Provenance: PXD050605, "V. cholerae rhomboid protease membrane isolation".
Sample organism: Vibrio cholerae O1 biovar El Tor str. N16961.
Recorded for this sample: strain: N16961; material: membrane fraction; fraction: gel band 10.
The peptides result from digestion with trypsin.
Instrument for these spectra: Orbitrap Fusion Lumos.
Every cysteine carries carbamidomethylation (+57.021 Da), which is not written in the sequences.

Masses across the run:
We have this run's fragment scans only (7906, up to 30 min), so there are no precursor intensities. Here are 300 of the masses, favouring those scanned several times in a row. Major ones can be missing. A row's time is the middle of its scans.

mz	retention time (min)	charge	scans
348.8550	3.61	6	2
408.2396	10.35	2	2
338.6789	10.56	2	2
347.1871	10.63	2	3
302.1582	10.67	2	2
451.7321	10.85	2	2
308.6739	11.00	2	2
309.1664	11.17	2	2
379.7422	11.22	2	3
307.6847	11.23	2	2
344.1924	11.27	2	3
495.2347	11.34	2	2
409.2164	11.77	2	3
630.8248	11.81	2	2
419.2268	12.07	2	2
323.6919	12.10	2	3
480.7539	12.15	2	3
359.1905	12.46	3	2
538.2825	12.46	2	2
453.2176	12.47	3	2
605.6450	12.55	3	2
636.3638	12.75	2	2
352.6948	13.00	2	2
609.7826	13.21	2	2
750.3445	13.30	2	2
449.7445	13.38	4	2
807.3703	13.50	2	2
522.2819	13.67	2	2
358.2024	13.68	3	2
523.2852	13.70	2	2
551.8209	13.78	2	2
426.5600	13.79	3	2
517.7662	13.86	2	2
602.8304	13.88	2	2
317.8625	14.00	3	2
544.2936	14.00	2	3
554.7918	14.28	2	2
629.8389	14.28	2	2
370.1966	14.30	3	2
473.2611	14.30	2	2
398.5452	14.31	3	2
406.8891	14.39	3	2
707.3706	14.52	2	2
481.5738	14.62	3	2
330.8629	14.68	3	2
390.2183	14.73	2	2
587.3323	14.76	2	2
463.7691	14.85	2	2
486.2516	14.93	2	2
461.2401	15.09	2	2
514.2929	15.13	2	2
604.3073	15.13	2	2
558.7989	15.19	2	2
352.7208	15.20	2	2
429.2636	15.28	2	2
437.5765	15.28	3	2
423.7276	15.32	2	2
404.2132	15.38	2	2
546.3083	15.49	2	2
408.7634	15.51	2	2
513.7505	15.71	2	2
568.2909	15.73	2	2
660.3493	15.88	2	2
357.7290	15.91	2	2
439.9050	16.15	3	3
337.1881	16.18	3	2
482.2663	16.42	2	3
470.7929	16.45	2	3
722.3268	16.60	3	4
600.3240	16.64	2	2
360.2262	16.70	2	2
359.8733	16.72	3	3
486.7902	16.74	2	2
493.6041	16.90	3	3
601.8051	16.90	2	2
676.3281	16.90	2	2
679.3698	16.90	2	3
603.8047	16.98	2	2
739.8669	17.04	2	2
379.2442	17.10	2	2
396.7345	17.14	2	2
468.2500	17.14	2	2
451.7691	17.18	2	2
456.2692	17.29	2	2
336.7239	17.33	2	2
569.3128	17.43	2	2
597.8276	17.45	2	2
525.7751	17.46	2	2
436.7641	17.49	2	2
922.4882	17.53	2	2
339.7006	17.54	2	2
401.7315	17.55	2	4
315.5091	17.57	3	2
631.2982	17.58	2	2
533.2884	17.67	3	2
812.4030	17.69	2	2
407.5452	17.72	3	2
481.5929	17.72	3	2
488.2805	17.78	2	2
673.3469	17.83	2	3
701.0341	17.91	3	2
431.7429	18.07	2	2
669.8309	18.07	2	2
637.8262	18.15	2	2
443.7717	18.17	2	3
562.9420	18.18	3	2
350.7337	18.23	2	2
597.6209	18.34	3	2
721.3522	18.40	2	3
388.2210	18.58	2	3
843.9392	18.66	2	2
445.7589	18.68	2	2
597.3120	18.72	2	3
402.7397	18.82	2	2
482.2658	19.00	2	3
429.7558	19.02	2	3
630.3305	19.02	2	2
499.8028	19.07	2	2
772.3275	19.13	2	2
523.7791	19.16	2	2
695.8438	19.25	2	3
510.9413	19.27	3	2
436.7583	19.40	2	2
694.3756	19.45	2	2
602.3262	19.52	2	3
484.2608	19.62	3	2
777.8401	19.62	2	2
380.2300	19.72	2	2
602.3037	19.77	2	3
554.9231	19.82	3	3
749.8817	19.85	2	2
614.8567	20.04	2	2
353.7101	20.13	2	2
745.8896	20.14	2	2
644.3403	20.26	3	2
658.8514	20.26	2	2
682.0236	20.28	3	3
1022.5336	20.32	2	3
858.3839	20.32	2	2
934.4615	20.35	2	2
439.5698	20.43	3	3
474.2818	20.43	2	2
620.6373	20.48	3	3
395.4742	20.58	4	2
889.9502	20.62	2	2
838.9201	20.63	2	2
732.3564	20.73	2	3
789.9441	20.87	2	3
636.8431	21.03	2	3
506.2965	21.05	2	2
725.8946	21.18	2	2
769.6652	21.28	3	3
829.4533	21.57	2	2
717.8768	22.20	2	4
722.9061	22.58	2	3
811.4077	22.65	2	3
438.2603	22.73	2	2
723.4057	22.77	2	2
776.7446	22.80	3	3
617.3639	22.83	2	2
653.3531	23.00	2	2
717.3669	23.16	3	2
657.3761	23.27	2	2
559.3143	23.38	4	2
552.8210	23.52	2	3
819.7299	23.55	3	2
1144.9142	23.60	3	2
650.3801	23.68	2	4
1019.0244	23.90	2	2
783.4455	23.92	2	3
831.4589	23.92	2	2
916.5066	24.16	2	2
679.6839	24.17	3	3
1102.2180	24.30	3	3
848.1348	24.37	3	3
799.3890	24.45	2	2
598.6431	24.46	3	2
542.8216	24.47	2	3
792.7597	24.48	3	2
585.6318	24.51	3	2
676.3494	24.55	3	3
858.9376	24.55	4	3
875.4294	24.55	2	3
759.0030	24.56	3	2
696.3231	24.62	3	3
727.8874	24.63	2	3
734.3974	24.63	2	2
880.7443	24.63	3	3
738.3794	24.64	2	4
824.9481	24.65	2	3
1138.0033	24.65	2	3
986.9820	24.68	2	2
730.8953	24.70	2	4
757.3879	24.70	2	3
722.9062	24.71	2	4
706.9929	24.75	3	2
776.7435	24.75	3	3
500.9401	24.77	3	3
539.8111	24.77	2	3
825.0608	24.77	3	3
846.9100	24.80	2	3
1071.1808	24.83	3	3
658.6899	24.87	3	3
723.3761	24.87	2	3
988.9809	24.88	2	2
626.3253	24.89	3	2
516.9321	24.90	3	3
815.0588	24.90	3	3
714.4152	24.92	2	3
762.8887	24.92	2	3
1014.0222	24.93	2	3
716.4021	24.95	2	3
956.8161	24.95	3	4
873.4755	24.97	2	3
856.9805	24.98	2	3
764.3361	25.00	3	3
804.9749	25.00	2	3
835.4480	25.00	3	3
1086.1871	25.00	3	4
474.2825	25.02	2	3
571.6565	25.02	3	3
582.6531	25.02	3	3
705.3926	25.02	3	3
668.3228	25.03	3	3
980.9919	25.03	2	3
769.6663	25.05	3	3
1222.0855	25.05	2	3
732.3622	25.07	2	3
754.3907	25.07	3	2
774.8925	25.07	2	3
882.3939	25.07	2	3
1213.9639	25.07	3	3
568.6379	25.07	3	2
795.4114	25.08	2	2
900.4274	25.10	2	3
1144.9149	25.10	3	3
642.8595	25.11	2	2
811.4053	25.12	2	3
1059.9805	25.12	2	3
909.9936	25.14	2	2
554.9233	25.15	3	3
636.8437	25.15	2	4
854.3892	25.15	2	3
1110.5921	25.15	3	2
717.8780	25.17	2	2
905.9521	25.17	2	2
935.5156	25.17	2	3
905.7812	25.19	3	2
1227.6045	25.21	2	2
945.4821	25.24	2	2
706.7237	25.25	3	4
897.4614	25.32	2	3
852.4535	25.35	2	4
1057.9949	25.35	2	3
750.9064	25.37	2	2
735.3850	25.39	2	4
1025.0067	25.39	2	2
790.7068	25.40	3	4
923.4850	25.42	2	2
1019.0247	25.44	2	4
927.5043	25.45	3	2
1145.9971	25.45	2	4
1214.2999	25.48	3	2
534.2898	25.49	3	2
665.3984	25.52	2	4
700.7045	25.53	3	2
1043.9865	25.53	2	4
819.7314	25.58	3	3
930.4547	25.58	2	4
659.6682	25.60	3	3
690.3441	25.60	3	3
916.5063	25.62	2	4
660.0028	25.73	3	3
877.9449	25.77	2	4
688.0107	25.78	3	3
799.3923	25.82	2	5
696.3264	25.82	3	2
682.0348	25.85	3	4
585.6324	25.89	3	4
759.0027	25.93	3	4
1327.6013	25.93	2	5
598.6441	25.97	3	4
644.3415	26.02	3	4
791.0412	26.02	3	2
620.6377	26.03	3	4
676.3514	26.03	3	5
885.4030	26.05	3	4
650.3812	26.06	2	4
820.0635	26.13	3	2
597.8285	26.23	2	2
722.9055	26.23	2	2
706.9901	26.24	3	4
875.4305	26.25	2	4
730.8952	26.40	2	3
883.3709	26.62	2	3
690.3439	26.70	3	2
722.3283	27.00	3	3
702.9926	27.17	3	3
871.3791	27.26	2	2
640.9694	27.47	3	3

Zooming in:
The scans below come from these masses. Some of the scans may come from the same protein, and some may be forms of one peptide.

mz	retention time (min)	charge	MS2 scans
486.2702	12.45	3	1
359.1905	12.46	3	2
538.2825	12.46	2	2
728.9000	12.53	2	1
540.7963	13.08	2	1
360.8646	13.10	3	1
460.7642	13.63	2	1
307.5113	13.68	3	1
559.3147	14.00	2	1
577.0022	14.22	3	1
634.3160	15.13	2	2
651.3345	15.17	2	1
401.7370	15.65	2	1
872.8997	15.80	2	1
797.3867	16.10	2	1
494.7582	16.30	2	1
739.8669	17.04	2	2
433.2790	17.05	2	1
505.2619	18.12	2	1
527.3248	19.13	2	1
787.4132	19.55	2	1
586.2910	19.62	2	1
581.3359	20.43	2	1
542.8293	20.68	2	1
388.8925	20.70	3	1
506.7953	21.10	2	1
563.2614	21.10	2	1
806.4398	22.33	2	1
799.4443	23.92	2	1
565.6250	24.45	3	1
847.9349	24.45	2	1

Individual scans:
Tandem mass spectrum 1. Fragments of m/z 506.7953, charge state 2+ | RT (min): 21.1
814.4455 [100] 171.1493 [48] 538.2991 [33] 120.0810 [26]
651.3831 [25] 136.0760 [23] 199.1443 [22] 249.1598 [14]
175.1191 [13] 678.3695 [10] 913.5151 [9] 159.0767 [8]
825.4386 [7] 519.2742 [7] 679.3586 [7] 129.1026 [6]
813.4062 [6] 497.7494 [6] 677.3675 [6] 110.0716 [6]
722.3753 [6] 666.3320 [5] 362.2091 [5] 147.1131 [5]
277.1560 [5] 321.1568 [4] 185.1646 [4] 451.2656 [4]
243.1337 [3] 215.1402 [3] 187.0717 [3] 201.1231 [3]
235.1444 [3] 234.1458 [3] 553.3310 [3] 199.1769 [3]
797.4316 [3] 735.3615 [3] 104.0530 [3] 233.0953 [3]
Ion assignments: 175.12 (y1 +R), 451.27 (y3 +LY), 538.30 (y4 +S), 651.38 (y5 +I), 814.45 (y6 +Y), 913.52 (y7 +V), 199.14 (b2 +VV), 362.21 (b3 +Y), 321.16 (y2-NH3), 171.15 (a2), 201.12 (int. IS), 249.16 (int. YI-CO), 277.16 (int. YI), 136.08 (imm. Y)
Best candidate: VVYISLYR
Confidence: confident

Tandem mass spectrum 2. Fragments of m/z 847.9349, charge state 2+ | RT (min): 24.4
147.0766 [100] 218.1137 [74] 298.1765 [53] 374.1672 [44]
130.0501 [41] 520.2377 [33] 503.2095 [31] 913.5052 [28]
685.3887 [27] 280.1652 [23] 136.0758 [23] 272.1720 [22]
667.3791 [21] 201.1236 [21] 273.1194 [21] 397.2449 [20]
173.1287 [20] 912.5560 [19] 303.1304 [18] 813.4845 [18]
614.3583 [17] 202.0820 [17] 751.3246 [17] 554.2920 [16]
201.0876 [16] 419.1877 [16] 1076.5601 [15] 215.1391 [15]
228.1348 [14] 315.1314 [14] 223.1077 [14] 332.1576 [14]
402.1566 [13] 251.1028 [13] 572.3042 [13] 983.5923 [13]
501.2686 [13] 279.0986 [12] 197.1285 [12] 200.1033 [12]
Ion assignments: 147.08 (y1 +Q), 218.11 (y2 +A), 332.16 (y3 +N), 419.19 (y4 +S), 520.24 (y5 +T), 215.14 (b2 +IT), 614.36 (b6), 685.39 (b7 +A), 913.51 (b9 +ID), 1076.56 (b10 +Y), 130.05 (y1-NH3), 200.10 (y2-H2O), 201.09 (y2-NH3), 315.13 (y3-NH3), 402.16 (y4-NH3), 503.21 (y5-NH3), 197.13 (b2-H2O), 298.18 (b3-H2O), 397.24 (b4-H2O), 667.38 (b7-H2O), 173.13 (int. TV-CO), 201.12 (int. TV), 202.08 (int. SN), 228.13 (int. VQ), 251.10 (int. DY-CO), 273.12 (int. SNA), 279.10 (int. DY), 303.13 (int. TSN), 374.17 (int. TSNA), 136.08 (imm. Y)
Best candidate: ITTVQAAIDYVTSNAQ
Confidence: confident

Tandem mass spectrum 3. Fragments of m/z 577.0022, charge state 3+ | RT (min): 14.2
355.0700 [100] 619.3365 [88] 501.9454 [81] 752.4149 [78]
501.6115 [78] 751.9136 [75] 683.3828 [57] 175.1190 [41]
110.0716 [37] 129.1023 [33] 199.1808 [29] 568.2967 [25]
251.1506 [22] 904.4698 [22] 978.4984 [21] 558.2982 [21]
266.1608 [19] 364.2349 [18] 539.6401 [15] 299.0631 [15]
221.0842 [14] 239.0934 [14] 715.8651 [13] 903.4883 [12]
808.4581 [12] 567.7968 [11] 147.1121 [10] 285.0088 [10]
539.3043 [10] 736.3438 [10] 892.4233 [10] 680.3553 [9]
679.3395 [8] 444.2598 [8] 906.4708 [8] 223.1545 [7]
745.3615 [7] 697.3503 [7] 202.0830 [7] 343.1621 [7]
Ion assignments: 175.12 (y1 +R), 444.26 (y4 +PTA), 558.30 (y5 +N), 619.34 (y11²⁺), 683.38 (y12²⁺ +K), 751.91 (y13²⁺ +H), 501.61 (y13³⁺), 808.46 (y14²⁺ +I), 539.30 (y14³⁺), 364.23 (b3 +IIH), 199.18 (a2), 343.16 (int. LDN), 110.07 (imm. H), 501.95 (y13³⁺ 13C), 539.64 (y14³⁺ 13C), 752.41 (y13²⁺ 13C)
Best candidate: IIHKPRPTLDNPTAR
Confidence: confident

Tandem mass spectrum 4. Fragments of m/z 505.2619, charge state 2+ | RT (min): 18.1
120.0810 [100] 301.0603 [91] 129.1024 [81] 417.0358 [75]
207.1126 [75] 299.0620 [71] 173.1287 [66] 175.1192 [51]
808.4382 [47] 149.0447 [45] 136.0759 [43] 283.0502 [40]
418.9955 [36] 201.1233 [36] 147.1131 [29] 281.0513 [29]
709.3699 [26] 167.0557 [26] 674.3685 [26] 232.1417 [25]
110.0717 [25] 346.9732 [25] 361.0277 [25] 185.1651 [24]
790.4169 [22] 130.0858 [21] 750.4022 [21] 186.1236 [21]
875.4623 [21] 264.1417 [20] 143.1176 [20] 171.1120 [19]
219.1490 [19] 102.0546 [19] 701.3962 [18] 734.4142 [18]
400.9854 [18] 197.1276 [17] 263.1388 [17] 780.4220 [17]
Ion assignments: 175.12 (y1 +R), 232.14 (y2 +G), 674.37 (y6-CH4SO)
Best candidate: TGLM[Oxidation]M[Oxidation]LVGR
Confidence: probable

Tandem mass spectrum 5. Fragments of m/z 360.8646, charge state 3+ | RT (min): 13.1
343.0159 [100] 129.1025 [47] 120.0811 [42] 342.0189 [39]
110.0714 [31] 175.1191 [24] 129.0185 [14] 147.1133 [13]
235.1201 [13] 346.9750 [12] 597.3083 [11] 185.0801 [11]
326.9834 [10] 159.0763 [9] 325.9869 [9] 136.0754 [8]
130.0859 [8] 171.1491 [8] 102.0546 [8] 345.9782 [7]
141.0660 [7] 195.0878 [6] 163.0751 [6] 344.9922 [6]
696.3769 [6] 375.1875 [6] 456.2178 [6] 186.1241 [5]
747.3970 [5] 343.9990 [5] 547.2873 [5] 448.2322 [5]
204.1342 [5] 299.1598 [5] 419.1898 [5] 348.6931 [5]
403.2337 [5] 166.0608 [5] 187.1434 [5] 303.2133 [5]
Ion assignments: 175.12 (y1 +R), 403.23 (y3 +EV), 597.31 (y5 +GH), 299.16 (y5²⁺), 696.38 (y6 +V), 348.69 (y6²⁺), 159.08 (a2), 102.05 (imm. E), 110.07 (imm. H)
Best candidate: GEVVVGHEVR
Confidence: probable

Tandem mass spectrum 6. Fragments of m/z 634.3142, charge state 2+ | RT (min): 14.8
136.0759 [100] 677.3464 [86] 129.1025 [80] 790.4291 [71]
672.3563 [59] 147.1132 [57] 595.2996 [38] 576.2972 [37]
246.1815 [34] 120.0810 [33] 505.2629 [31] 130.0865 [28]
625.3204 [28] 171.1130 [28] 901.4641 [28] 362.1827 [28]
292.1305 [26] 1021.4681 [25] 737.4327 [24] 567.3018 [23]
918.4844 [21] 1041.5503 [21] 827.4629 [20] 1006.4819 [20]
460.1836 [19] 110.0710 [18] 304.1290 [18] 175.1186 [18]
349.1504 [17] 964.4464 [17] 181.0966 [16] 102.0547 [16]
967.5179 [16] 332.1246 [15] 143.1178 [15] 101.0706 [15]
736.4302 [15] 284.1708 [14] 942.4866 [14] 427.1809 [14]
Ion assignments: 147.11 (y1 +K), 505.26 (y4 +TQE), 576.30 (y5 +A), 677.35 (y6 +T), 790.43 (y7 +L), 918.48 (y8 +Q), 129.10 (y1-H2O), 130.09 (y1-NH3), 901.46 (y8-NH3), 332.12 (b3-H2O), 460.18 (b4-H2O), 102.05 (a1), 292.13 (int. YQ), 349.15 (int. GYQ), 101.07 (imm. Q), 136.08 (imm. Y)
Best candidate: EGYQLTATQEK
Confidence: confident

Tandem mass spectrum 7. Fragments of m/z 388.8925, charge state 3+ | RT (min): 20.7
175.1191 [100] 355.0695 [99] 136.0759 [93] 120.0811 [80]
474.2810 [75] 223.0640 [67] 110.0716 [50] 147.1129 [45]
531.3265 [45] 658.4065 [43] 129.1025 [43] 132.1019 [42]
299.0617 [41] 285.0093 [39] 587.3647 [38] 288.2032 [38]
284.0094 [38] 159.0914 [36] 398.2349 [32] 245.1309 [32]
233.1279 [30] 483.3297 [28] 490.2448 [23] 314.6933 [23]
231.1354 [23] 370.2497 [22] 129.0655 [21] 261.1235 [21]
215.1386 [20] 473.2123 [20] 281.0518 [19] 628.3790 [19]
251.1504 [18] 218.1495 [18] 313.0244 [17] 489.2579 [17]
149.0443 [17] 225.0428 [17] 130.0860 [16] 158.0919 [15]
Ion assignments: 175.12 (y1 +R), 288.20 (y2 +L), 474.28 (y3 +W), 587.36 (y4 +L), 658.41 (y5 +A), 398.23 (y6²⁺ +H), 158.09 (y1-NH3), 489.26 (b4-H2O), 490.24 (b4-NH3), 245.13 (b4-H2O²⁺), 110.07 (imm. H), 159.09 (imm. W)
Best candidate: QQLHALWLR
Confidence: confident

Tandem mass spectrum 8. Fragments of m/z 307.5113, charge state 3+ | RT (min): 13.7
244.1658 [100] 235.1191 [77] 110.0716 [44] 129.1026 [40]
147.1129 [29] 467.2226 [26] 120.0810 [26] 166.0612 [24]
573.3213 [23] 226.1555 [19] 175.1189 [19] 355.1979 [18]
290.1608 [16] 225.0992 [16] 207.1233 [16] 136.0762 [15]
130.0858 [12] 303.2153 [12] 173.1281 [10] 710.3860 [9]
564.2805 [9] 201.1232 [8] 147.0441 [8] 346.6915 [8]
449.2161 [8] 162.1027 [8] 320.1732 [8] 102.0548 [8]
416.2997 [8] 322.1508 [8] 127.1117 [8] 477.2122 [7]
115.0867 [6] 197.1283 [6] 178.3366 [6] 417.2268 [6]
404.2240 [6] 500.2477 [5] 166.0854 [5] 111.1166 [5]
Ion assignments: 147.11 (y1 +K), 244.17 (y2 +P), 573.32 (y5 +SLE), 710.39 (y6 +H), 404.22 (y7²⁺ +P), 129.10 (y1-H2O), 130.09 (y1-NH3), 226.16 (y2-H2O), 355.20 (y3-H2O), 346.69 (y6-H2O²⁺), 417.23 (b4-H2O), 322.15 (int. PHS), 467.22 (int. HSLE), 564.28 (int. PHSLE), 102.05 (imm. E), 110.07 (imm. H)
Best candidate: LPHSLEPK
Confidence: confident

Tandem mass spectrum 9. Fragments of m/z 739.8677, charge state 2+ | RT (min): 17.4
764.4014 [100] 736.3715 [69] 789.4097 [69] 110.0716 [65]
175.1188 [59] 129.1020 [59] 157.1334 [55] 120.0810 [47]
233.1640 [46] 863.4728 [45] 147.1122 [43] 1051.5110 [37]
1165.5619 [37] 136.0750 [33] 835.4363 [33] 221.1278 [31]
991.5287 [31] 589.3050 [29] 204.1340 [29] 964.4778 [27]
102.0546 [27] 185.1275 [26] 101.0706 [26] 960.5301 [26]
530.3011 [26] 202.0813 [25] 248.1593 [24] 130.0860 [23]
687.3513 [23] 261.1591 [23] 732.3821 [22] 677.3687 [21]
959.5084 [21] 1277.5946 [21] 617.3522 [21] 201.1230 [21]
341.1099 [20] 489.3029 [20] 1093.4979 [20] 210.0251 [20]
Ion assignments: 175.12 (y1 +R), 589.31 (y6), 736.37 (y7 +F), 835.44 (y8 +V), 964.48 (y9 +E), 1051.51 (y10 +S), 1165.56 (y11 +N), 185.13 (b2 +AI), 157.13 (a2), 101.07 (imm. Q), 102.05 (imm. E), 120.08 (imm. F)
Best candidate: AIENSEVFSAQAGR
Confidence: confident

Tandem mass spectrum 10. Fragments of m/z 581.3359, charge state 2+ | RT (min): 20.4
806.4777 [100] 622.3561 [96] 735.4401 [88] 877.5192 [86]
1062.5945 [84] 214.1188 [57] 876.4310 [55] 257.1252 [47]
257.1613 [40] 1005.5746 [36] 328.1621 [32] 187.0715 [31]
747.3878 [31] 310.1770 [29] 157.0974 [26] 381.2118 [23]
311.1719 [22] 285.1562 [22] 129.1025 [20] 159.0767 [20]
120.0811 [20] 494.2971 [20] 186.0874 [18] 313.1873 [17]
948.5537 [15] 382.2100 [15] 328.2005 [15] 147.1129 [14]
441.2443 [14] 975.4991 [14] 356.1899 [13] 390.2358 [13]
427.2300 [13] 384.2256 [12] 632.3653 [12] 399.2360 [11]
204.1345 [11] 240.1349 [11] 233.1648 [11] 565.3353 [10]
Ion assignments: 147.11 (y1 +K), 310.18 (y2 +Y), 381.21 (y3 +A), 494.30 (y4 +L), 565.34 (y5 +A), 622.36 (y6 +G), 735.44 (y7 +L), 806.48 (y8 +A), 877.52 (y9 +A), 948.55 (y10 +A), 1005.57 (y11 +G), 1062.59 (y12 +G), 157.10 (b2 +VG), 214.12 (b3 +G), 285.16 (b4 +A), 356.19 (b5 +A), 427.23 (b6 +A), 129.10 (a2), 257.16 (a4), 328.20 (a5), 399.24 (a6), 186.09 (int. GGA), 257.13 (int. GGAA), 313.19 (int. AALG)
Best candidate: VGGAAALGALAYK
Confidence: confident

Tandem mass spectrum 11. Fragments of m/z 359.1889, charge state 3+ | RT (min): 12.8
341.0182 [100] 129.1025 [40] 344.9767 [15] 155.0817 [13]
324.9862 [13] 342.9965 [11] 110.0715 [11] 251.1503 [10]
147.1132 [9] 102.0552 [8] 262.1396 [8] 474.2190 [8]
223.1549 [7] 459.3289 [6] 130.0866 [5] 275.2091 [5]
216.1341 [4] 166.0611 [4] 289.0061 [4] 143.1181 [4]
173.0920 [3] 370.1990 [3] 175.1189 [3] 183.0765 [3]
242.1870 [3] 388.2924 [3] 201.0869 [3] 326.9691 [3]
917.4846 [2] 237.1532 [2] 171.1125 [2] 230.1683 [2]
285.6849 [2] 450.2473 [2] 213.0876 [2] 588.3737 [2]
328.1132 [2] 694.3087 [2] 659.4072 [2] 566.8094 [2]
Ion assignments: 147.11 (y1 +K), 262.14 (y2 +D), 474.22 (y4 +PD), 251.15 (b2 +IH), 129.10 (y1-H2O), 130.09 (y1-NH3), 694.31 (y6-H2O), 223.15 (a2), 110.07 (imm. H)
Best candidate: IHIHTPDDK
Confidence: confident

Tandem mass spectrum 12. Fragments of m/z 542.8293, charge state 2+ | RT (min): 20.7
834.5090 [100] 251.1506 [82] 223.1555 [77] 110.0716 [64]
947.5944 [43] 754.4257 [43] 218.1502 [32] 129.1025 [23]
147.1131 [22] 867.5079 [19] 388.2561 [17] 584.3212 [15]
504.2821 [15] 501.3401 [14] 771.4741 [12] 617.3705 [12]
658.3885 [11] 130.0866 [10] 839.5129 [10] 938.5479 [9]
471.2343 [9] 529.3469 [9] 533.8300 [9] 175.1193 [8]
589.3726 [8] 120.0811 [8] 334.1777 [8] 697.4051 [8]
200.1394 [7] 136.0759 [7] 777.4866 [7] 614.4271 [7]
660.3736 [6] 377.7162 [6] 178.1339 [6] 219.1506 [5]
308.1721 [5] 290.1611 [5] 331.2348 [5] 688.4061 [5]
Ion assignments: 147.11 (y1 +K), 218.15 (y2 +A), 331.23 (y3 +I), 388.26 (y4 +G), 501.34 (y5 +L), 614.43 (y6 +I), 777.49 (y7 +Y), 834.51 (y8 +G), 947.59 (y9 +L), 251.15 (b2 +HL), 308.17 (b3 +G), 471.23 (b4 +Y), 584.32 (b5 +I), 697.41 (b6 +L), 754.43 (b7 +G), 377.72 (b7²⁺), 867.51 (b8 +I), 938.55 (b9 +A), 129.10 (y1-H2O), 130.09 (y1-NH3), 200.14 (y2-H2O), 290.16 (b3-H2O), 223.16 (a2), 839.51 (a8), 533.83 (p-H2O²⁺), 334.18 (int. LGY), 110.07 (imm. H), 136.08 (imm. Y)
Best candidate: HLGYILGIAK
Confidence: confident

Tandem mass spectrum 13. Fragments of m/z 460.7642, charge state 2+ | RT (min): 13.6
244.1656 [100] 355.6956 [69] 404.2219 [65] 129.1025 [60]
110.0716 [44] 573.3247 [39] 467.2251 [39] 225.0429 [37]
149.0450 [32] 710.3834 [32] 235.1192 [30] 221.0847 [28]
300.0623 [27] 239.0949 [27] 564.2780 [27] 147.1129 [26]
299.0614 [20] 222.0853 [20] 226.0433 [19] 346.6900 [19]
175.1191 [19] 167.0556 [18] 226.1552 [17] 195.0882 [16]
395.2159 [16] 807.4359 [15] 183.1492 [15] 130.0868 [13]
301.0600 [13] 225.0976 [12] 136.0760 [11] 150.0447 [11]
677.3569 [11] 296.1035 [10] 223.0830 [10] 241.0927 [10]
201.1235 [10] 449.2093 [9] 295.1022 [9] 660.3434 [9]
Same neutral mass as scan 8, in a different charge state and at about the same time. Recurring here: that scan's y1, y2, y5, y6 and y7²⁺.
Ion assignments: 147.11 (y1 +K), 244.17 (y2 +P), 573.32 (y5 +SLE), 710.38 (y6 +H), 355.70 (y6²⁺), 807.44 (y7 +P), 404.22 (y7²⁺), 677.36 (b6), 129.10 (y1-H2O), 130.09 (y1-NH3), 226.16 (y2-H2O), 346.69 (y6-H2O²⁺), 395.22 (y7-H2O²⁺), 183.15 (a2), 201.12 (int. SL), 225.10 (int. HS), 235.12 (int. PH), 467.23 (int. HSLE), 564.28 (int. PHSLE), 110.07 (imm. H)
Best candidate: LPHSLEPK
Confidence: confident

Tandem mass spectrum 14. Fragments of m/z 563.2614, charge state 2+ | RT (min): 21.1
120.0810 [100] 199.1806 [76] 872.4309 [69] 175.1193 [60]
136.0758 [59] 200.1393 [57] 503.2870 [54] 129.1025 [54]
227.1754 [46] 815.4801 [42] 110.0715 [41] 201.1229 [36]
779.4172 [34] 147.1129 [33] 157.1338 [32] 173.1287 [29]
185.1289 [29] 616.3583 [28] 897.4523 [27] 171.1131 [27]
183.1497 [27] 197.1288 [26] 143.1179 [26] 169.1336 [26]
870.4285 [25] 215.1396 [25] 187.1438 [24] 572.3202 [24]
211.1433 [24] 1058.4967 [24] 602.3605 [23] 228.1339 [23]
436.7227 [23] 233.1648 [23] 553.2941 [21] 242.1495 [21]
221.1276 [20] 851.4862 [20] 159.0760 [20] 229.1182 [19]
Ion assignments: 175.12 (y1 +R), 616.36 (y5), 779.42 (y6 +Y), 159.08 (a2), 136.08 (imm. Y)
Best candidate: DACYIAAWR
Confidence: probable

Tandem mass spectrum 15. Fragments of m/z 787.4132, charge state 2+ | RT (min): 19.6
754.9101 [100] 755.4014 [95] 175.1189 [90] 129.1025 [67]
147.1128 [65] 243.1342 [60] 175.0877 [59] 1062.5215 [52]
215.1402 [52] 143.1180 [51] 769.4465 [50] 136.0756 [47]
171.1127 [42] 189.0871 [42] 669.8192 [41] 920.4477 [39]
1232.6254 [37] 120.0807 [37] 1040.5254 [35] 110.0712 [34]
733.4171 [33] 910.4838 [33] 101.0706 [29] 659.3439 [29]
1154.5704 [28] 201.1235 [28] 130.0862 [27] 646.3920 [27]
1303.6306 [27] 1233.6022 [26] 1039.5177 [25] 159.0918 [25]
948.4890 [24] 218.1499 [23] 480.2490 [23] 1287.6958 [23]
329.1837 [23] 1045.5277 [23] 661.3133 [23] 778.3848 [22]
Ion assignments: 175.12 (y1 +R), 1062.52 (y9), 1232.63 (y11 +GI), 243.13 (b2 +IE), 215.14 (a2), 101.07 (imm. Q)
Best candidate: IEVGINTQSLSEQR
Confidence: probable

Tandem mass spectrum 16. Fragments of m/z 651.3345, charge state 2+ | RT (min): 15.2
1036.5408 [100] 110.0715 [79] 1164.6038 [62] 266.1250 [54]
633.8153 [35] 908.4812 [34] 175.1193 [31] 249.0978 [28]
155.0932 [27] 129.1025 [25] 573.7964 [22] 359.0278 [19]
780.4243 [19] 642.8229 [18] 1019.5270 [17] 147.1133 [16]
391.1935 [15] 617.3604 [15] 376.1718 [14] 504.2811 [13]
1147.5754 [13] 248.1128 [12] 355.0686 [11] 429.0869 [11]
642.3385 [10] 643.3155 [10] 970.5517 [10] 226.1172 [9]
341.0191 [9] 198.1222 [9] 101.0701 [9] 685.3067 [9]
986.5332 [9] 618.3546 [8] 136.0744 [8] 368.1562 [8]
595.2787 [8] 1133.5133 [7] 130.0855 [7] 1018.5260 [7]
Ion assignments: 175.12 (y1 +R), 391.19 (y3 +SE), 504.28 (y4 +L), 617.36 (y5 +L), 780.42 (y6 +Y), 908.48 (y7 +Q), 1036.54 (y8 +Q), 1164.60 (y9 +Q), 266.13 (b2 +HQ), 685.31 (b5 +QQY), 1018.53 (y8-H2O), 1019.53 (y8-NH3), 1147.58 (y9-NH3), 573.80 (y9-H2O²⁺), 248.11 (b2-H2O), 249.10 (b2-NH3), 376.17 (b3-H2O), 642.82 (p-NH3²⁺), 101.07 (imm. Q), 110.07 (imm. H), 136.07 (imm. Y)
Best candidate: HQQQYLLSER
Confidence: confident

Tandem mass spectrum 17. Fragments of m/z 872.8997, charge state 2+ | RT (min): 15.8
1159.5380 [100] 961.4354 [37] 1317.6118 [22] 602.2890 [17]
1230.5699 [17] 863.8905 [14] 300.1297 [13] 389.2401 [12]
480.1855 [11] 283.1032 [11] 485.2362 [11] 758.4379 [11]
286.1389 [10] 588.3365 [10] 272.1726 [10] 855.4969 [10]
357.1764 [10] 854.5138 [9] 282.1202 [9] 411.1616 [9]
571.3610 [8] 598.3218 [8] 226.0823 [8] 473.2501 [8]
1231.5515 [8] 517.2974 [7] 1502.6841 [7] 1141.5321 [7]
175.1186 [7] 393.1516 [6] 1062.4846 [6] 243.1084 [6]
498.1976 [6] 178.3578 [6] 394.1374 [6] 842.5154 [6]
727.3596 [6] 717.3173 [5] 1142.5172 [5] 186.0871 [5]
Ion assignments: 175.12 (y1 +R), 272.17 (y2 +P), 473.25 (y4 +SN), 602.29 (y5 +E), 717.32 (y6 +D), 961.44 (y8 +PF), 1062.48 (y9 +T), 1159.54 (y10 +P), 1230.57 (y11 +A), 1317.61 (y12 +S), 1502.68 (y14 +GQ), 243.11 (b2 +QN), 300.13 (b3 +G), 1141.53 (y10-H2O), 1142.52 (y10-NH3), 226.08 (b2-NH3), 282.12 (b3-H2O), 283.10 (b3-NH3), 411.16 (b4-NH3), 498.20 (b5-NH3), 863.89 (p-H2O²⁺), 186.09 (int. GQ), 357.18 (int. SAPT)
Best candidate: QNGQSAPTPFDESNPR
Confidence: confident

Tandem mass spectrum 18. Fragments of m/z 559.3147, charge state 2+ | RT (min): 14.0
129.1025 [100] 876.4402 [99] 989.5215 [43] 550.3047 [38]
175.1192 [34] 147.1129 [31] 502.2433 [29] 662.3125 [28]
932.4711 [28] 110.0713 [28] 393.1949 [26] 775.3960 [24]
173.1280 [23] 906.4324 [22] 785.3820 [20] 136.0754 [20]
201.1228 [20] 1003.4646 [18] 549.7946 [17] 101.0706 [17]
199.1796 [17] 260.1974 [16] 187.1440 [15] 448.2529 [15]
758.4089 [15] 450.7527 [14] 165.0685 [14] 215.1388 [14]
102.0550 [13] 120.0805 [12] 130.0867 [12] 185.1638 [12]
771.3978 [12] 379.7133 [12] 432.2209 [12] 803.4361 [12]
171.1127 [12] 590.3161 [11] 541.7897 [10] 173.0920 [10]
Ion assignments: 175.12 (y1 +R), 432.22 (y4 +AGE), 662.31 (y6 +TE), 775.40 (y7 +L), 876.44 (y8 +T), 989.52 (y9 +L), 550.30 (p-H2O²⁺), 102.06 (imm. E)
Best candidate: KLTLTEAGER
Confidence: confident

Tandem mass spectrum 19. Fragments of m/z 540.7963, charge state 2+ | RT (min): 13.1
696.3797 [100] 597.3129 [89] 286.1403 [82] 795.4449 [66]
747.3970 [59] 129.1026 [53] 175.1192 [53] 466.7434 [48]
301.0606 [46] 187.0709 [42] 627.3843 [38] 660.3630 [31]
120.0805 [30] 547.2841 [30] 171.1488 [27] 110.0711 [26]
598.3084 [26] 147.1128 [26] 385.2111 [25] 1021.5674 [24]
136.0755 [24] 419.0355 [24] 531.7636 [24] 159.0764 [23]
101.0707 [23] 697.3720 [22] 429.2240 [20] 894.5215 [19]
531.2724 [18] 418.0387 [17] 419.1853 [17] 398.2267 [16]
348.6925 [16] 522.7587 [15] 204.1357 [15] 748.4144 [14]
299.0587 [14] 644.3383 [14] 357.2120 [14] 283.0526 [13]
The same neutral mass as scan 5, in a different charge state and at about the same time. Recurring here: that scan's y1, y5, y6 and y6²⁺.
Ion assignments: 175.12 (y1 +R), 597.31 (y5), 696.38 (y6 +V), 348.69 (y6²⁺), 795.44 (y7 +V), 398.23 (y7²⁺), 894.52 (y8 +V), 187.07 (b2 +GE), 286.14 (b3 +V), 385.21 (b4 +V), 159.08 (a2), 357.21 (a4), 110.07 (imm. H)
Best candidate: GEVVVGHEVR
Confidence: probable

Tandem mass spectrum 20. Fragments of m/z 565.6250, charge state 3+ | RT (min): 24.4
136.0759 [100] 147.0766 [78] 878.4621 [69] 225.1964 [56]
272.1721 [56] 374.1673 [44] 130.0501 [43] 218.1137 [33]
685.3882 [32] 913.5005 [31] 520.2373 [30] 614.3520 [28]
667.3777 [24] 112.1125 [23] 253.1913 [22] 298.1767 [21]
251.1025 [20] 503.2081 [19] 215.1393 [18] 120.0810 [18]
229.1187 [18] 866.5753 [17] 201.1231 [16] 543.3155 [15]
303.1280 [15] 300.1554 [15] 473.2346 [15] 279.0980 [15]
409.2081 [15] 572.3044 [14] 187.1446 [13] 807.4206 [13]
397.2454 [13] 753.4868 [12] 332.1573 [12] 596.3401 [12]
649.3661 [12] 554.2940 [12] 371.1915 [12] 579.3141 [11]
The same neutral mass as scan 2, in a different charge state and at about the same time. The peaks in common include scan 2's b2, b6, b7, b9, y1, y2, y3 and y5.
Ion assignments: 147.08 (y1 +Q), 218.11 (y2 +A), 332.16 (y3 +N), 520.24 (y5 +TS), 215.14 (b2 +IT), 543.32 (b5 +TVQ), 614.35 (b6 +A), 685.39 (b7 +A), 913.50 (b9 +ID), 130.05 (y1-NH3), 503.21 (y5-NH3), 298.18 (b3-H2O), 397.25 (b4-H2O), 596.34 (b6-H2O), 667.38 (b7-H2O), 187.14 (a2), 201.12 (int. TV), 229.12 (int. ID), 251.10 (int. DY-CO), 279.10 (int. DY), 300.16 (int. AID), 303.13 (int. TSN), 371.19 (int. AAID), 374.17 (int. TSNA), 136.08 (imm. Y)
Best candidate: ITTVQAAIDYVTSNAQ
Confidence: confident

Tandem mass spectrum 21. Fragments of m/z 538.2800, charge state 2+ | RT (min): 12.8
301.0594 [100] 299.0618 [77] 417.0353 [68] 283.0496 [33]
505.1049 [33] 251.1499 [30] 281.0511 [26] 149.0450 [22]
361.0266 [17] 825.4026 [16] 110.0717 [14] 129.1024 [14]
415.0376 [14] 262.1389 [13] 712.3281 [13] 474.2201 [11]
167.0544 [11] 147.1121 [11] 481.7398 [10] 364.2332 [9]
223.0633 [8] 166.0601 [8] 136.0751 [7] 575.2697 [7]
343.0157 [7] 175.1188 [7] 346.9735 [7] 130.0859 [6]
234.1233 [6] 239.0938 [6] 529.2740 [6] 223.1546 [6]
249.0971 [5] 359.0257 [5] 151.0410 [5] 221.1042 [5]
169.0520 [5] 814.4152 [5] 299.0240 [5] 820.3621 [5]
The same neutral mass as scan 11, at another charge and at about the same time. The peaks in common include scan 11's b2, y1, y2 and y4.
Ion assignments: 147.11 (y1 +K), 262.14 (y2 +D), 474.22 (y4 +PD), 575.27 (y5 +T), 712.33 (y6 +H), 825.40 (y7 +I), 481.74 (y8²⁺ +H), 251.15 (b2 +IH), 364.23 (b3 +I), 814.42 (b7), 129.10 (y1-H2O), 130.09 (y1-NH3), 223.15 (a2), 529.27 (p-H2O²⁺), 110.07 (imm. H)
Best candidate: IHIHTPDDK
Confidence: confident

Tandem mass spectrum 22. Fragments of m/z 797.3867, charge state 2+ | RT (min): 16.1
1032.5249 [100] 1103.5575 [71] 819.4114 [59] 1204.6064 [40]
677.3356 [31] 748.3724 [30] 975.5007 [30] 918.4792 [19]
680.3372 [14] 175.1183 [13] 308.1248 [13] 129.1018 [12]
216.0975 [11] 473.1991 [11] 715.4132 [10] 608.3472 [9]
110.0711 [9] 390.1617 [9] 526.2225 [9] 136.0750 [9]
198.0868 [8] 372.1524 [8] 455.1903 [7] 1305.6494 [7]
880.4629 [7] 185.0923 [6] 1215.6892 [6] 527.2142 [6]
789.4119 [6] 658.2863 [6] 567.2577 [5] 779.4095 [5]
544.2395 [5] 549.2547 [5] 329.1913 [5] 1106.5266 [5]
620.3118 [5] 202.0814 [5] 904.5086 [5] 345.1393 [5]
Ion assignments: 175.12 (y1 +R), 329.19 (y3 +GP), 620.31 (y6 +SGF), 677.34 (y7 +G), 748.37 (y8 +A), 819.41 (y9 +A), 918.48 (y10 +V), 975.50 (y11 +G), 1032.52 (y12 +G), 1103.56 (y13 +A), 1204.61 (y14 +T), 1305.65 (y15 +T), 390.16 (b4), 372.15 (b4-H2O), 473.20 (b5-H2O), 544.24 (b6-H2O), 198.09 (int. NT-H2O), 202.08 (int. SN), 216.10 (int. NT)
Best candidate: SSNTTAGGVAAGSGFGPR
Confidence: confident

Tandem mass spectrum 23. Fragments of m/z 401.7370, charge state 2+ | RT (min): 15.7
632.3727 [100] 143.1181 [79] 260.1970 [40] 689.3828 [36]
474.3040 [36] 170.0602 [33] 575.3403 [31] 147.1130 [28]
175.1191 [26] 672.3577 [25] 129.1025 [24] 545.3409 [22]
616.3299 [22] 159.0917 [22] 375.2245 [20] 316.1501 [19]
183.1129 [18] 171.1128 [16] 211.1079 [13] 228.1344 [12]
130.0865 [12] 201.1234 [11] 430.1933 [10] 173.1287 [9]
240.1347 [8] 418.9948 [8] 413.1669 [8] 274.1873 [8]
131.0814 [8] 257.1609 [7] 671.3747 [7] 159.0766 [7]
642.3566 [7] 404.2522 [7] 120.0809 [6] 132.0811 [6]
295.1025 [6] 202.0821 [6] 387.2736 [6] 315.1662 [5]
Ion assignments: 147.11 (y1 +K), 260.20 (y2 +L), 375.22 (y3 +D), 575.34 (y5 +SI), 689.38 (y6 +N), 228.13 (b2 +LN), 315.17 (b3 +S), 129.10 (y1-H2O), 130.09 (y1-NH3), 671.37 (y6-H2O), 672.36 (y6-NH3), 211.11 (b2-NH3), 316.15 (int. SID), 430.19 (int. NSID)
Best candidate: LNSIDLK
Confidence: confident

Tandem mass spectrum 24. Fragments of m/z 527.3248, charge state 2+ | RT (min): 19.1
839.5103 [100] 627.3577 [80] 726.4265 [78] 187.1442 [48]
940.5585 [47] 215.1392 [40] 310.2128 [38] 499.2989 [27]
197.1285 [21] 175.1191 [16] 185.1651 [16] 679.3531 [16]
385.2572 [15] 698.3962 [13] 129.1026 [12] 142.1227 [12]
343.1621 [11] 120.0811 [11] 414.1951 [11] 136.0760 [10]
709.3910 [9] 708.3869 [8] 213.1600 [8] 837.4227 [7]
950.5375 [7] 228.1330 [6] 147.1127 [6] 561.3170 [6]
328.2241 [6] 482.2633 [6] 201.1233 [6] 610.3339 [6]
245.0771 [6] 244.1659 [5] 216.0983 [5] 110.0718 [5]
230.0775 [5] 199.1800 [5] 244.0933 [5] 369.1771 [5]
Ion assignments: 175.12 (y1 +R), 385.26 (y3 +PI), 499.30 (y4 +N), 627.36 (y5 +Q), 726.43 (y6 +V), 839.51 (y7 +L), 940.56 (y8 +T), 215.14 (b2 +IT), 328.22 (b3 +L), 610.33 (y5-NH3), 197.13 (b2-H2O), 310.21 (b3-H2O), 187.14 (a2), 185.17 (int. LV-CO), 213.16 (int. LV), 228.13 (int. VQ)
Best candidate: ITLVQNPIR
Confidence: confident

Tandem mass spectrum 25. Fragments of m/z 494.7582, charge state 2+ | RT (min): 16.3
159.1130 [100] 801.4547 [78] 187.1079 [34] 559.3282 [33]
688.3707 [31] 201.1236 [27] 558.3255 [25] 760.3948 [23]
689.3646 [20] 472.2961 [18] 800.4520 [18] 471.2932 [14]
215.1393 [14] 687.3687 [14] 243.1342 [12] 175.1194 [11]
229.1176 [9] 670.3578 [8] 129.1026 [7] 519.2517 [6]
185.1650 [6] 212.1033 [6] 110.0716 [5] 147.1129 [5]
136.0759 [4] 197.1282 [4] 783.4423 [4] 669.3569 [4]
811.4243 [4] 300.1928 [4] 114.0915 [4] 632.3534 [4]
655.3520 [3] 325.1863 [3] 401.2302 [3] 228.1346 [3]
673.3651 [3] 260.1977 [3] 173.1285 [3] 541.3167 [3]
Ion assignments: 175.12 (y1 +R), 519.25 (y4 +ETN), 689.36 (y6 +GL), 760.39 (y7 +A), 229.12 (b2 +DI), 201.12 (a2)
Best candidate: DIAGLETNR
Confidence: confident
Looks chimeric with: SVLESPNLK, 2+, precursor 493.78. Ions: 147.11 (y1), 187.11 (b2), 260.20 (y2), 300.19 (b3), 471.29 (y4), 558.33 (y5), 687.37 (y6), 800.45 (y7)

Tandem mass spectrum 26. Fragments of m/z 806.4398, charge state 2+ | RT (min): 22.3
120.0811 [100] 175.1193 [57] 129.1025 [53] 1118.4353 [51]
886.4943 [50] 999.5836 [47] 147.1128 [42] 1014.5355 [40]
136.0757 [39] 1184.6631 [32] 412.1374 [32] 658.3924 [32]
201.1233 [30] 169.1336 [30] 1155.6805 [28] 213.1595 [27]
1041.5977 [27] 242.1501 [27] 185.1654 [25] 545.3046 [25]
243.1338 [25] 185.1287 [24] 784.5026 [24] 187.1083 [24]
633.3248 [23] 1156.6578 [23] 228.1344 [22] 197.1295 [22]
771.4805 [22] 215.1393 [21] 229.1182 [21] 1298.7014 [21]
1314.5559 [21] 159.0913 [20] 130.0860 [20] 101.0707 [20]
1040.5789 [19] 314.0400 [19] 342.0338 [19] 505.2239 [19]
Ion assignments: 175.12 (y1 +R), 545.30 (y4 +QLE), 658.39 (y5 +L), 771.48 (y6 +I), 886.49 (y7 +D), 999.58 (y8 +L), 1184.66 (y10 +GQ), 1298.70 (y11 +N), 185.13 (b2 +LA), 101.07 (imm. Q)
Best candidate: LAENGQLDILQLER
Confidence: confident

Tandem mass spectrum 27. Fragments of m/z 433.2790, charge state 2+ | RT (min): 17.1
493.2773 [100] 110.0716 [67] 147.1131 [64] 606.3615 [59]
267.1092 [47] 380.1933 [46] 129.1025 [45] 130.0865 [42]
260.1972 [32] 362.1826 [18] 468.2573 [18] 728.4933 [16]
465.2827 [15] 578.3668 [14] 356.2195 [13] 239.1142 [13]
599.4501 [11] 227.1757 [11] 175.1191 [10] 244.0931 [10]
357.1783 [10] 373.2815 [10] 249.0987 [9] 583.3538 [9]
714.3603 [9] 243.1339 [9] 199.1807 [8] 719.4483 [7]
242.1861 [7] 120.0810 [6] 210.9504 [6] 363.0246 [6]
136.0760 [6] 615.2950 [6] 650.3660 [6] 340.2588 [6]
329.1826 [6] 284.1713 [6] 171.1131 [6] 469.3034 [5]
Ion assignments: 147.11 (y1 +K), 260.20 (y2 +L), 373.28 (y3 +I), 599.45 (y5 +LI), 728.49 (y6 +E), 267.11 (b2 +HE), 380.19 (b3 +L), 493.28 (b4 +I), 606.36 (b5 +I), 719.45 (b6 +L), 129.10 (y1-H2O), 130.09 (y1-NH3), 242.19 (y2-H2O), 249.10 (b2-H2O), 362.18 (b3-H2O), 239.11 (a2), 465.28 (a4), 578.37 (a5), 199.18 (int. LI-CO), 227.18 (int. LI), 243.13 (int. EL), 340.26 (int. LII), 356.22 (int. ELI), 469.30 (int. ELII), 110.07 (imm. H)
Best candidate: HELIILK
Confidence: confident

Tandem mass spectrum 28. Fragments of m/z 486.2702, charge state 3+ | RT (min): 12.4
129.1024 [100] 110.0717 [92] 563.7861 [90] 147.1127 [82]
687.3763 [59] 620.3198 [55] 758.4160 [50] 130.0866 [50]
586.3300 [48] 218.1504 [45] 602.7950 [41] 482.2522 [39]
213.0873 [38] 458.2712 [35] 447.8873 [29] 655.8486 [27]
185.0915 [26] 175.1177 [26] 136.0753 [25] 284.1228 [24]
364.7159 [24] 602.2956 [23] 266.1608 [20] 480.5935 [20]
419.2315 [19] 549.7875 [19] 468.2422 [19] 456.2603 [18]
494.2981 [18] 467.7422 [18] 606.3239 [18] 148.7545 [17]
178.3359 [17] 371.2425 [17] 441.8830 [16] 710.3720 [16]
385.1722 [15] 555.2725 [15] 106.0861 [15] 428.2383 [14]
Ion assignments: 147.11 (y1 +K), 218.15 (y2 +A), 494.30 (y4 +YL), 710.37 (y6 +TD), 266.16 (b2 +HK), 482.25 (b8²⁺), 563.79 (b9²⁺ +Y), 655.85 (b11²⁺ +LA), 129.10 (y1-H2O), 130.09 (y1-NH3), 555.27 (b9-NH3²⁺), 480.59 (p-NH3³⁺), 110.07 (imm. H), 136.08 (imm. Y)
Best candidate: HKKPQQTDYLAK
Confidence: confident
Looks chimeric with: DPATQSPVR, 2+, precursor 485.75. Ions: 175.12 (y1), 213.09 (b2), 284.12 (b3), 371.24 (y3), 385.17 (b4), 458.27 (y4), 586.33 (y5), 687.38 (y6), 758.42 (y7)

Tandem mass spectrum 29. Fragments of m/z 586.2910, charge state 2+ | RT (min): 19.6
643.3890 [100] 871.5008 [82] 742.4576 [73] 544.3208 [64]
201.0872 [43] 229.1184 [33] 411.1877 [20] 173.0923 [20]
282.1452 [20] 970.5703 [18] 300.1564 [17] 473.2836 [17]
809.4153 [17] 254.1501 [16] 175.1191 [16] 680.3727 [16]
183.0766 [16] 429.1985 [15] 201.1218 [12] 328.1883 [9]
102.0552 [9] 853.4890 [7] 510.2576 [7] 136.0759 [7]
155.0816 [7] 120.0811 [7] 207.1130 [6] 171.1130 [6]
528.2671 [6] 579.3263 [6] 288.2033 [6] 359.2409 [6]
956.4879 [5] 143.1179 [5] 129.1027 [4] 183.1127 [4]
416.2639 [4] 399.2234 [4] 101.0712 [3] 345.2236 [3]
Ion assignments: 175.12 (y1 +R), 288.20 (y2 +I), 345.22 (y3 +G), 416.26 (y4 +A), 579.33 (y5 +Y), 680.37 (y6 +T), 809.42 (y7 +E), 956.49 (y8 +F), 101.07 (a2), 102.06 (imm. E), 120.08 (imm. F), 136.08 (imm. Y)
Best candidate: GASFETYAGIR
Confidence: probable
Looks chimeric with: EAVEVVANAIR, 2+, precursor 585.83. Ions: 201.09 (b2), 300.16 (b3), 359.24 (y3), 429.20 (b4), 473.28 (y4), 528.27 (b5), 544.32 (y5), 643.39 (y6), 742.46 (y7), 871.50 (y8), 970.57 (y9)

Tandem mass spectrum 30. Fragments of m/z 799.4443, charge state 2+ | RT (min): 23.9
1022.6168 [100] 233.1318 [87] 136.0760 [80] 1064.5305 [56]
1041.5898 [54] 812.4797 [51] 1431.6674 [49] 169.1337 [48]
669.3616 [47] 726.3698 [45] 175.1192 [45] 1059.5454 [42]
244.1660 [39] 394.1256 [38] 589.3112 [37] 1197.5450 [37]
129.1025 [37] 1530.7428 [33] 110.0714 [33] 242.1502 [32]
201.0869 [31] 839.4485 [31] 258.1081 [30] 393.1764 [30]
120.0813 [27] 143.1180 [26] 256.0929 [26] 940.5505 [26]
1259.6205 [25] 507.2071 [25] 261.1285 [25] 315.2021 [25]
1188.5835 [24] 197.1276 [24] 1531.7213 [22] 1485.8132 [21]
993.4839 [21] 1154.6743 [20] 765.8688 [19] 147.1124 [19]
Ion assignments: 147.11 (y1 +K), 244.17 (y2 +P), 315.20 (y3 +A), 940.55 (y9), 1041.59 (y10 +T), 1154.67 (y11 +L), 129.10 (y1-H2O), 143.12 (a2)
Best candidate: GLGSELTAQLEALAPK
Confidence: probable

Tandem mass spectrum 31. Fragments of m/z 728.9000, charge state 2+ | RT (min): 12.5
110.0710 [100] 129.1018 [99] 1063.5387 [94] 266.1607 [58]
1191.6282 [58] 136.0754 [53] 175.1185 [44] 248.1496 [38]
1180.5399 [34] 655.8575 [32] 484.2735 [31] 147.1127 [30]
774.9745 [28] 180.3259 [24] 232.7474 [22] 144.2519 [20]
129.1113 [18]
Ion assignments: 147.11 (y1 +K), 1063.54 (y9), 1191.63 (y10 +K), 266.16 (b2 +HK), 129.10 (y1-H2O), 248.15 (b2-H2O), 110.07 (imm. H), 136.08 (imm. Y)
Best candidate: HKKPQQTDYLAK
Confidence: probable

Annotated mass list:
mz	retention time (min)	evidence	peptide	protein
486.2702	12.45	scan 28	HKKPQQTDYLAK	LysM domain-containing protein (Q9KP12)
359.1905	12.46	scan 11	IHIHTPDDK	Fe3+-citrate ABC transporter substrate-binding protein (H9L4T3)
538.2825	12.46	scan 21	IHIHTPDDK	Fe3+-citrate ABC transporter substrate-binding protein (H9L4T3)
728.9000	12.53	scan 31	HKKPQQTDYLAK	LysM domain-containing protein (Q9KP12)
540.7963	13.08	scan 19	GEVVVGHEVR	Lipoprotein (Q9KVL0)
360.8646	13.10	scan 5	GEVVVGHEVR	Lipoprotein (Q9KVL0)
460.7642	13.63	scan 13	LPHSLEPK	Fe3+-citrate ABC transporter substrate-binding protein (H9L4T3)
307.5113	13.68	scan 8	LPHSLEPK	Fe3+-citrate ABC transporter substrate-binding protein (H9L4T3)
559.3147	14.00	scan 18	KLTLTEAGER	Transcriptional regulator, LysR family (Q9KT56)
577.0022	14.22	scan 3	IIHKPRPTLDNPTAR	Fe3+-citrate ABC transporter substrate-binding protein (H9L4T3)
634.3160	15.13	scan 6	EGYQLTATQEK	Lipoprotein (Q9KVL0)
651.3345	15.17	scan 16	HQQQYLLSER	Lipoprotein (Q9KVL0)
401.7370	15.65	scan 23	LNSIDLK	Fe3+-citrate ABC transporter substrate-binding protein (H9L4T3)
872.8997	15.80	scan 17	QNGQSAPTPFDESNPR	Inner membrane protein (Q9KTM9)
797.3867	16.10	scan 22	SSNTTAGGVAAGSGFGPR	purA
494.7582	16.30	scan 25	DIAGLETNR	NADH dehydrogenase (Q9KQV8)
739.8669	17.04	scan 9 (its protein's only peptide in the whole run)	AIENSEVFSAQAGR	Transporter, AcrB/D/F family (Q9KR85) (rests on one peptide)
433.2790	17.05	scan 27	HELIILK	Inner membrane protein (Q9KTM9)
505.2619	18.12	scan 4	TGLM[Oxidation]M[Oxidation]LVGR	NADH dehydrogenase (Q9KQV8)
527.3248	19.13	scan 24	ITLVQNPIR	Lipoprotein (Q9KVL0)
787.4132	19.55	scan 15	IEVGINTQSLSEQR	LysM domain-containing protein (Q9KP12)
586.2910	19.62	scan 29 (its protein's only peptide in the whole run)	GASFETYAGIR	fliA (rests on one peptide)
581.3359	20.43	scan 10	VGGAAALGALAYK	Inner membrane protein (Q9KTM9)
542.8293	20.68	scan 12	HLGYILGIAK	purA
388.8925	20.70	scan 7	QQLHALWLR	LysM domain-containing protein (Q9KP12)
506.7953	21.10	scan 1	VVYISLYR	NADH dehydrogenase (Q9KQV8)
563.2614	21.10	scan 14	DACYIAAWR	Fe3+-citrate ABC transporter substrate-binding protein (H9L4T3)
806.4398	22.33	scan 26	LAENGQLDILQLER	LysM domain-containing protein (Q9KP12)
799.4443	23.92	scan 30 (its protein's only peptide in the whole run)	GLGSELTAQLEALAPK	rlmC (rests on one peptide)
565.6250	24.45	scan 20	ITTVQAAIDYVTSNAQ	acpP
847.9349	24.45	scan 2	ITTVQAAIDYVTSNAQ	acpP

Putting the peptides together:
- Scans 1, 4 and 25: 3 peptides of NADH dehydrogenase (VC_1890, Q9KQV8). These scans cover residues 284-292, 395-402 and 414-422 of its 434 residues.
- Scans 3, 8, 11, 13, 14, 21 and 23: 5 peptides of Fe3+-citrate ABC transporter substrate-binding protein (VC_2212, H9L4T3). These scans cover residues 88-96, 145-176 and 226-232 of its 232 residues.
- Scans 5, 6, 16, 19 and 24: 4 peptides of Lipoprotein (VC_0132, Q9KVL0). These scans cover residues 53-62, 297-306, 311-321 and 437-445 of its 514 residues.
- Scans 7, 15, 26, 28 and 31: 4 peptides of LysM domain-containing protein (VC_2567, Q9KP12). These scans cover residues 7-18, 33-41, 82-95 and 158-171 of its 190 residues.
- Scans 10, 17 and 27: 3 peptides of Inner membrane protein (VC_0873, Q9KTM9). These scans cover residues 65-77 and 86-108 of its 214 residues.
- Scans 12 and 22: 2 peptides of Adenylosuccinate synthetase (purA, Q9KNX8). These scans cover residues 241-268 of its 432 residues.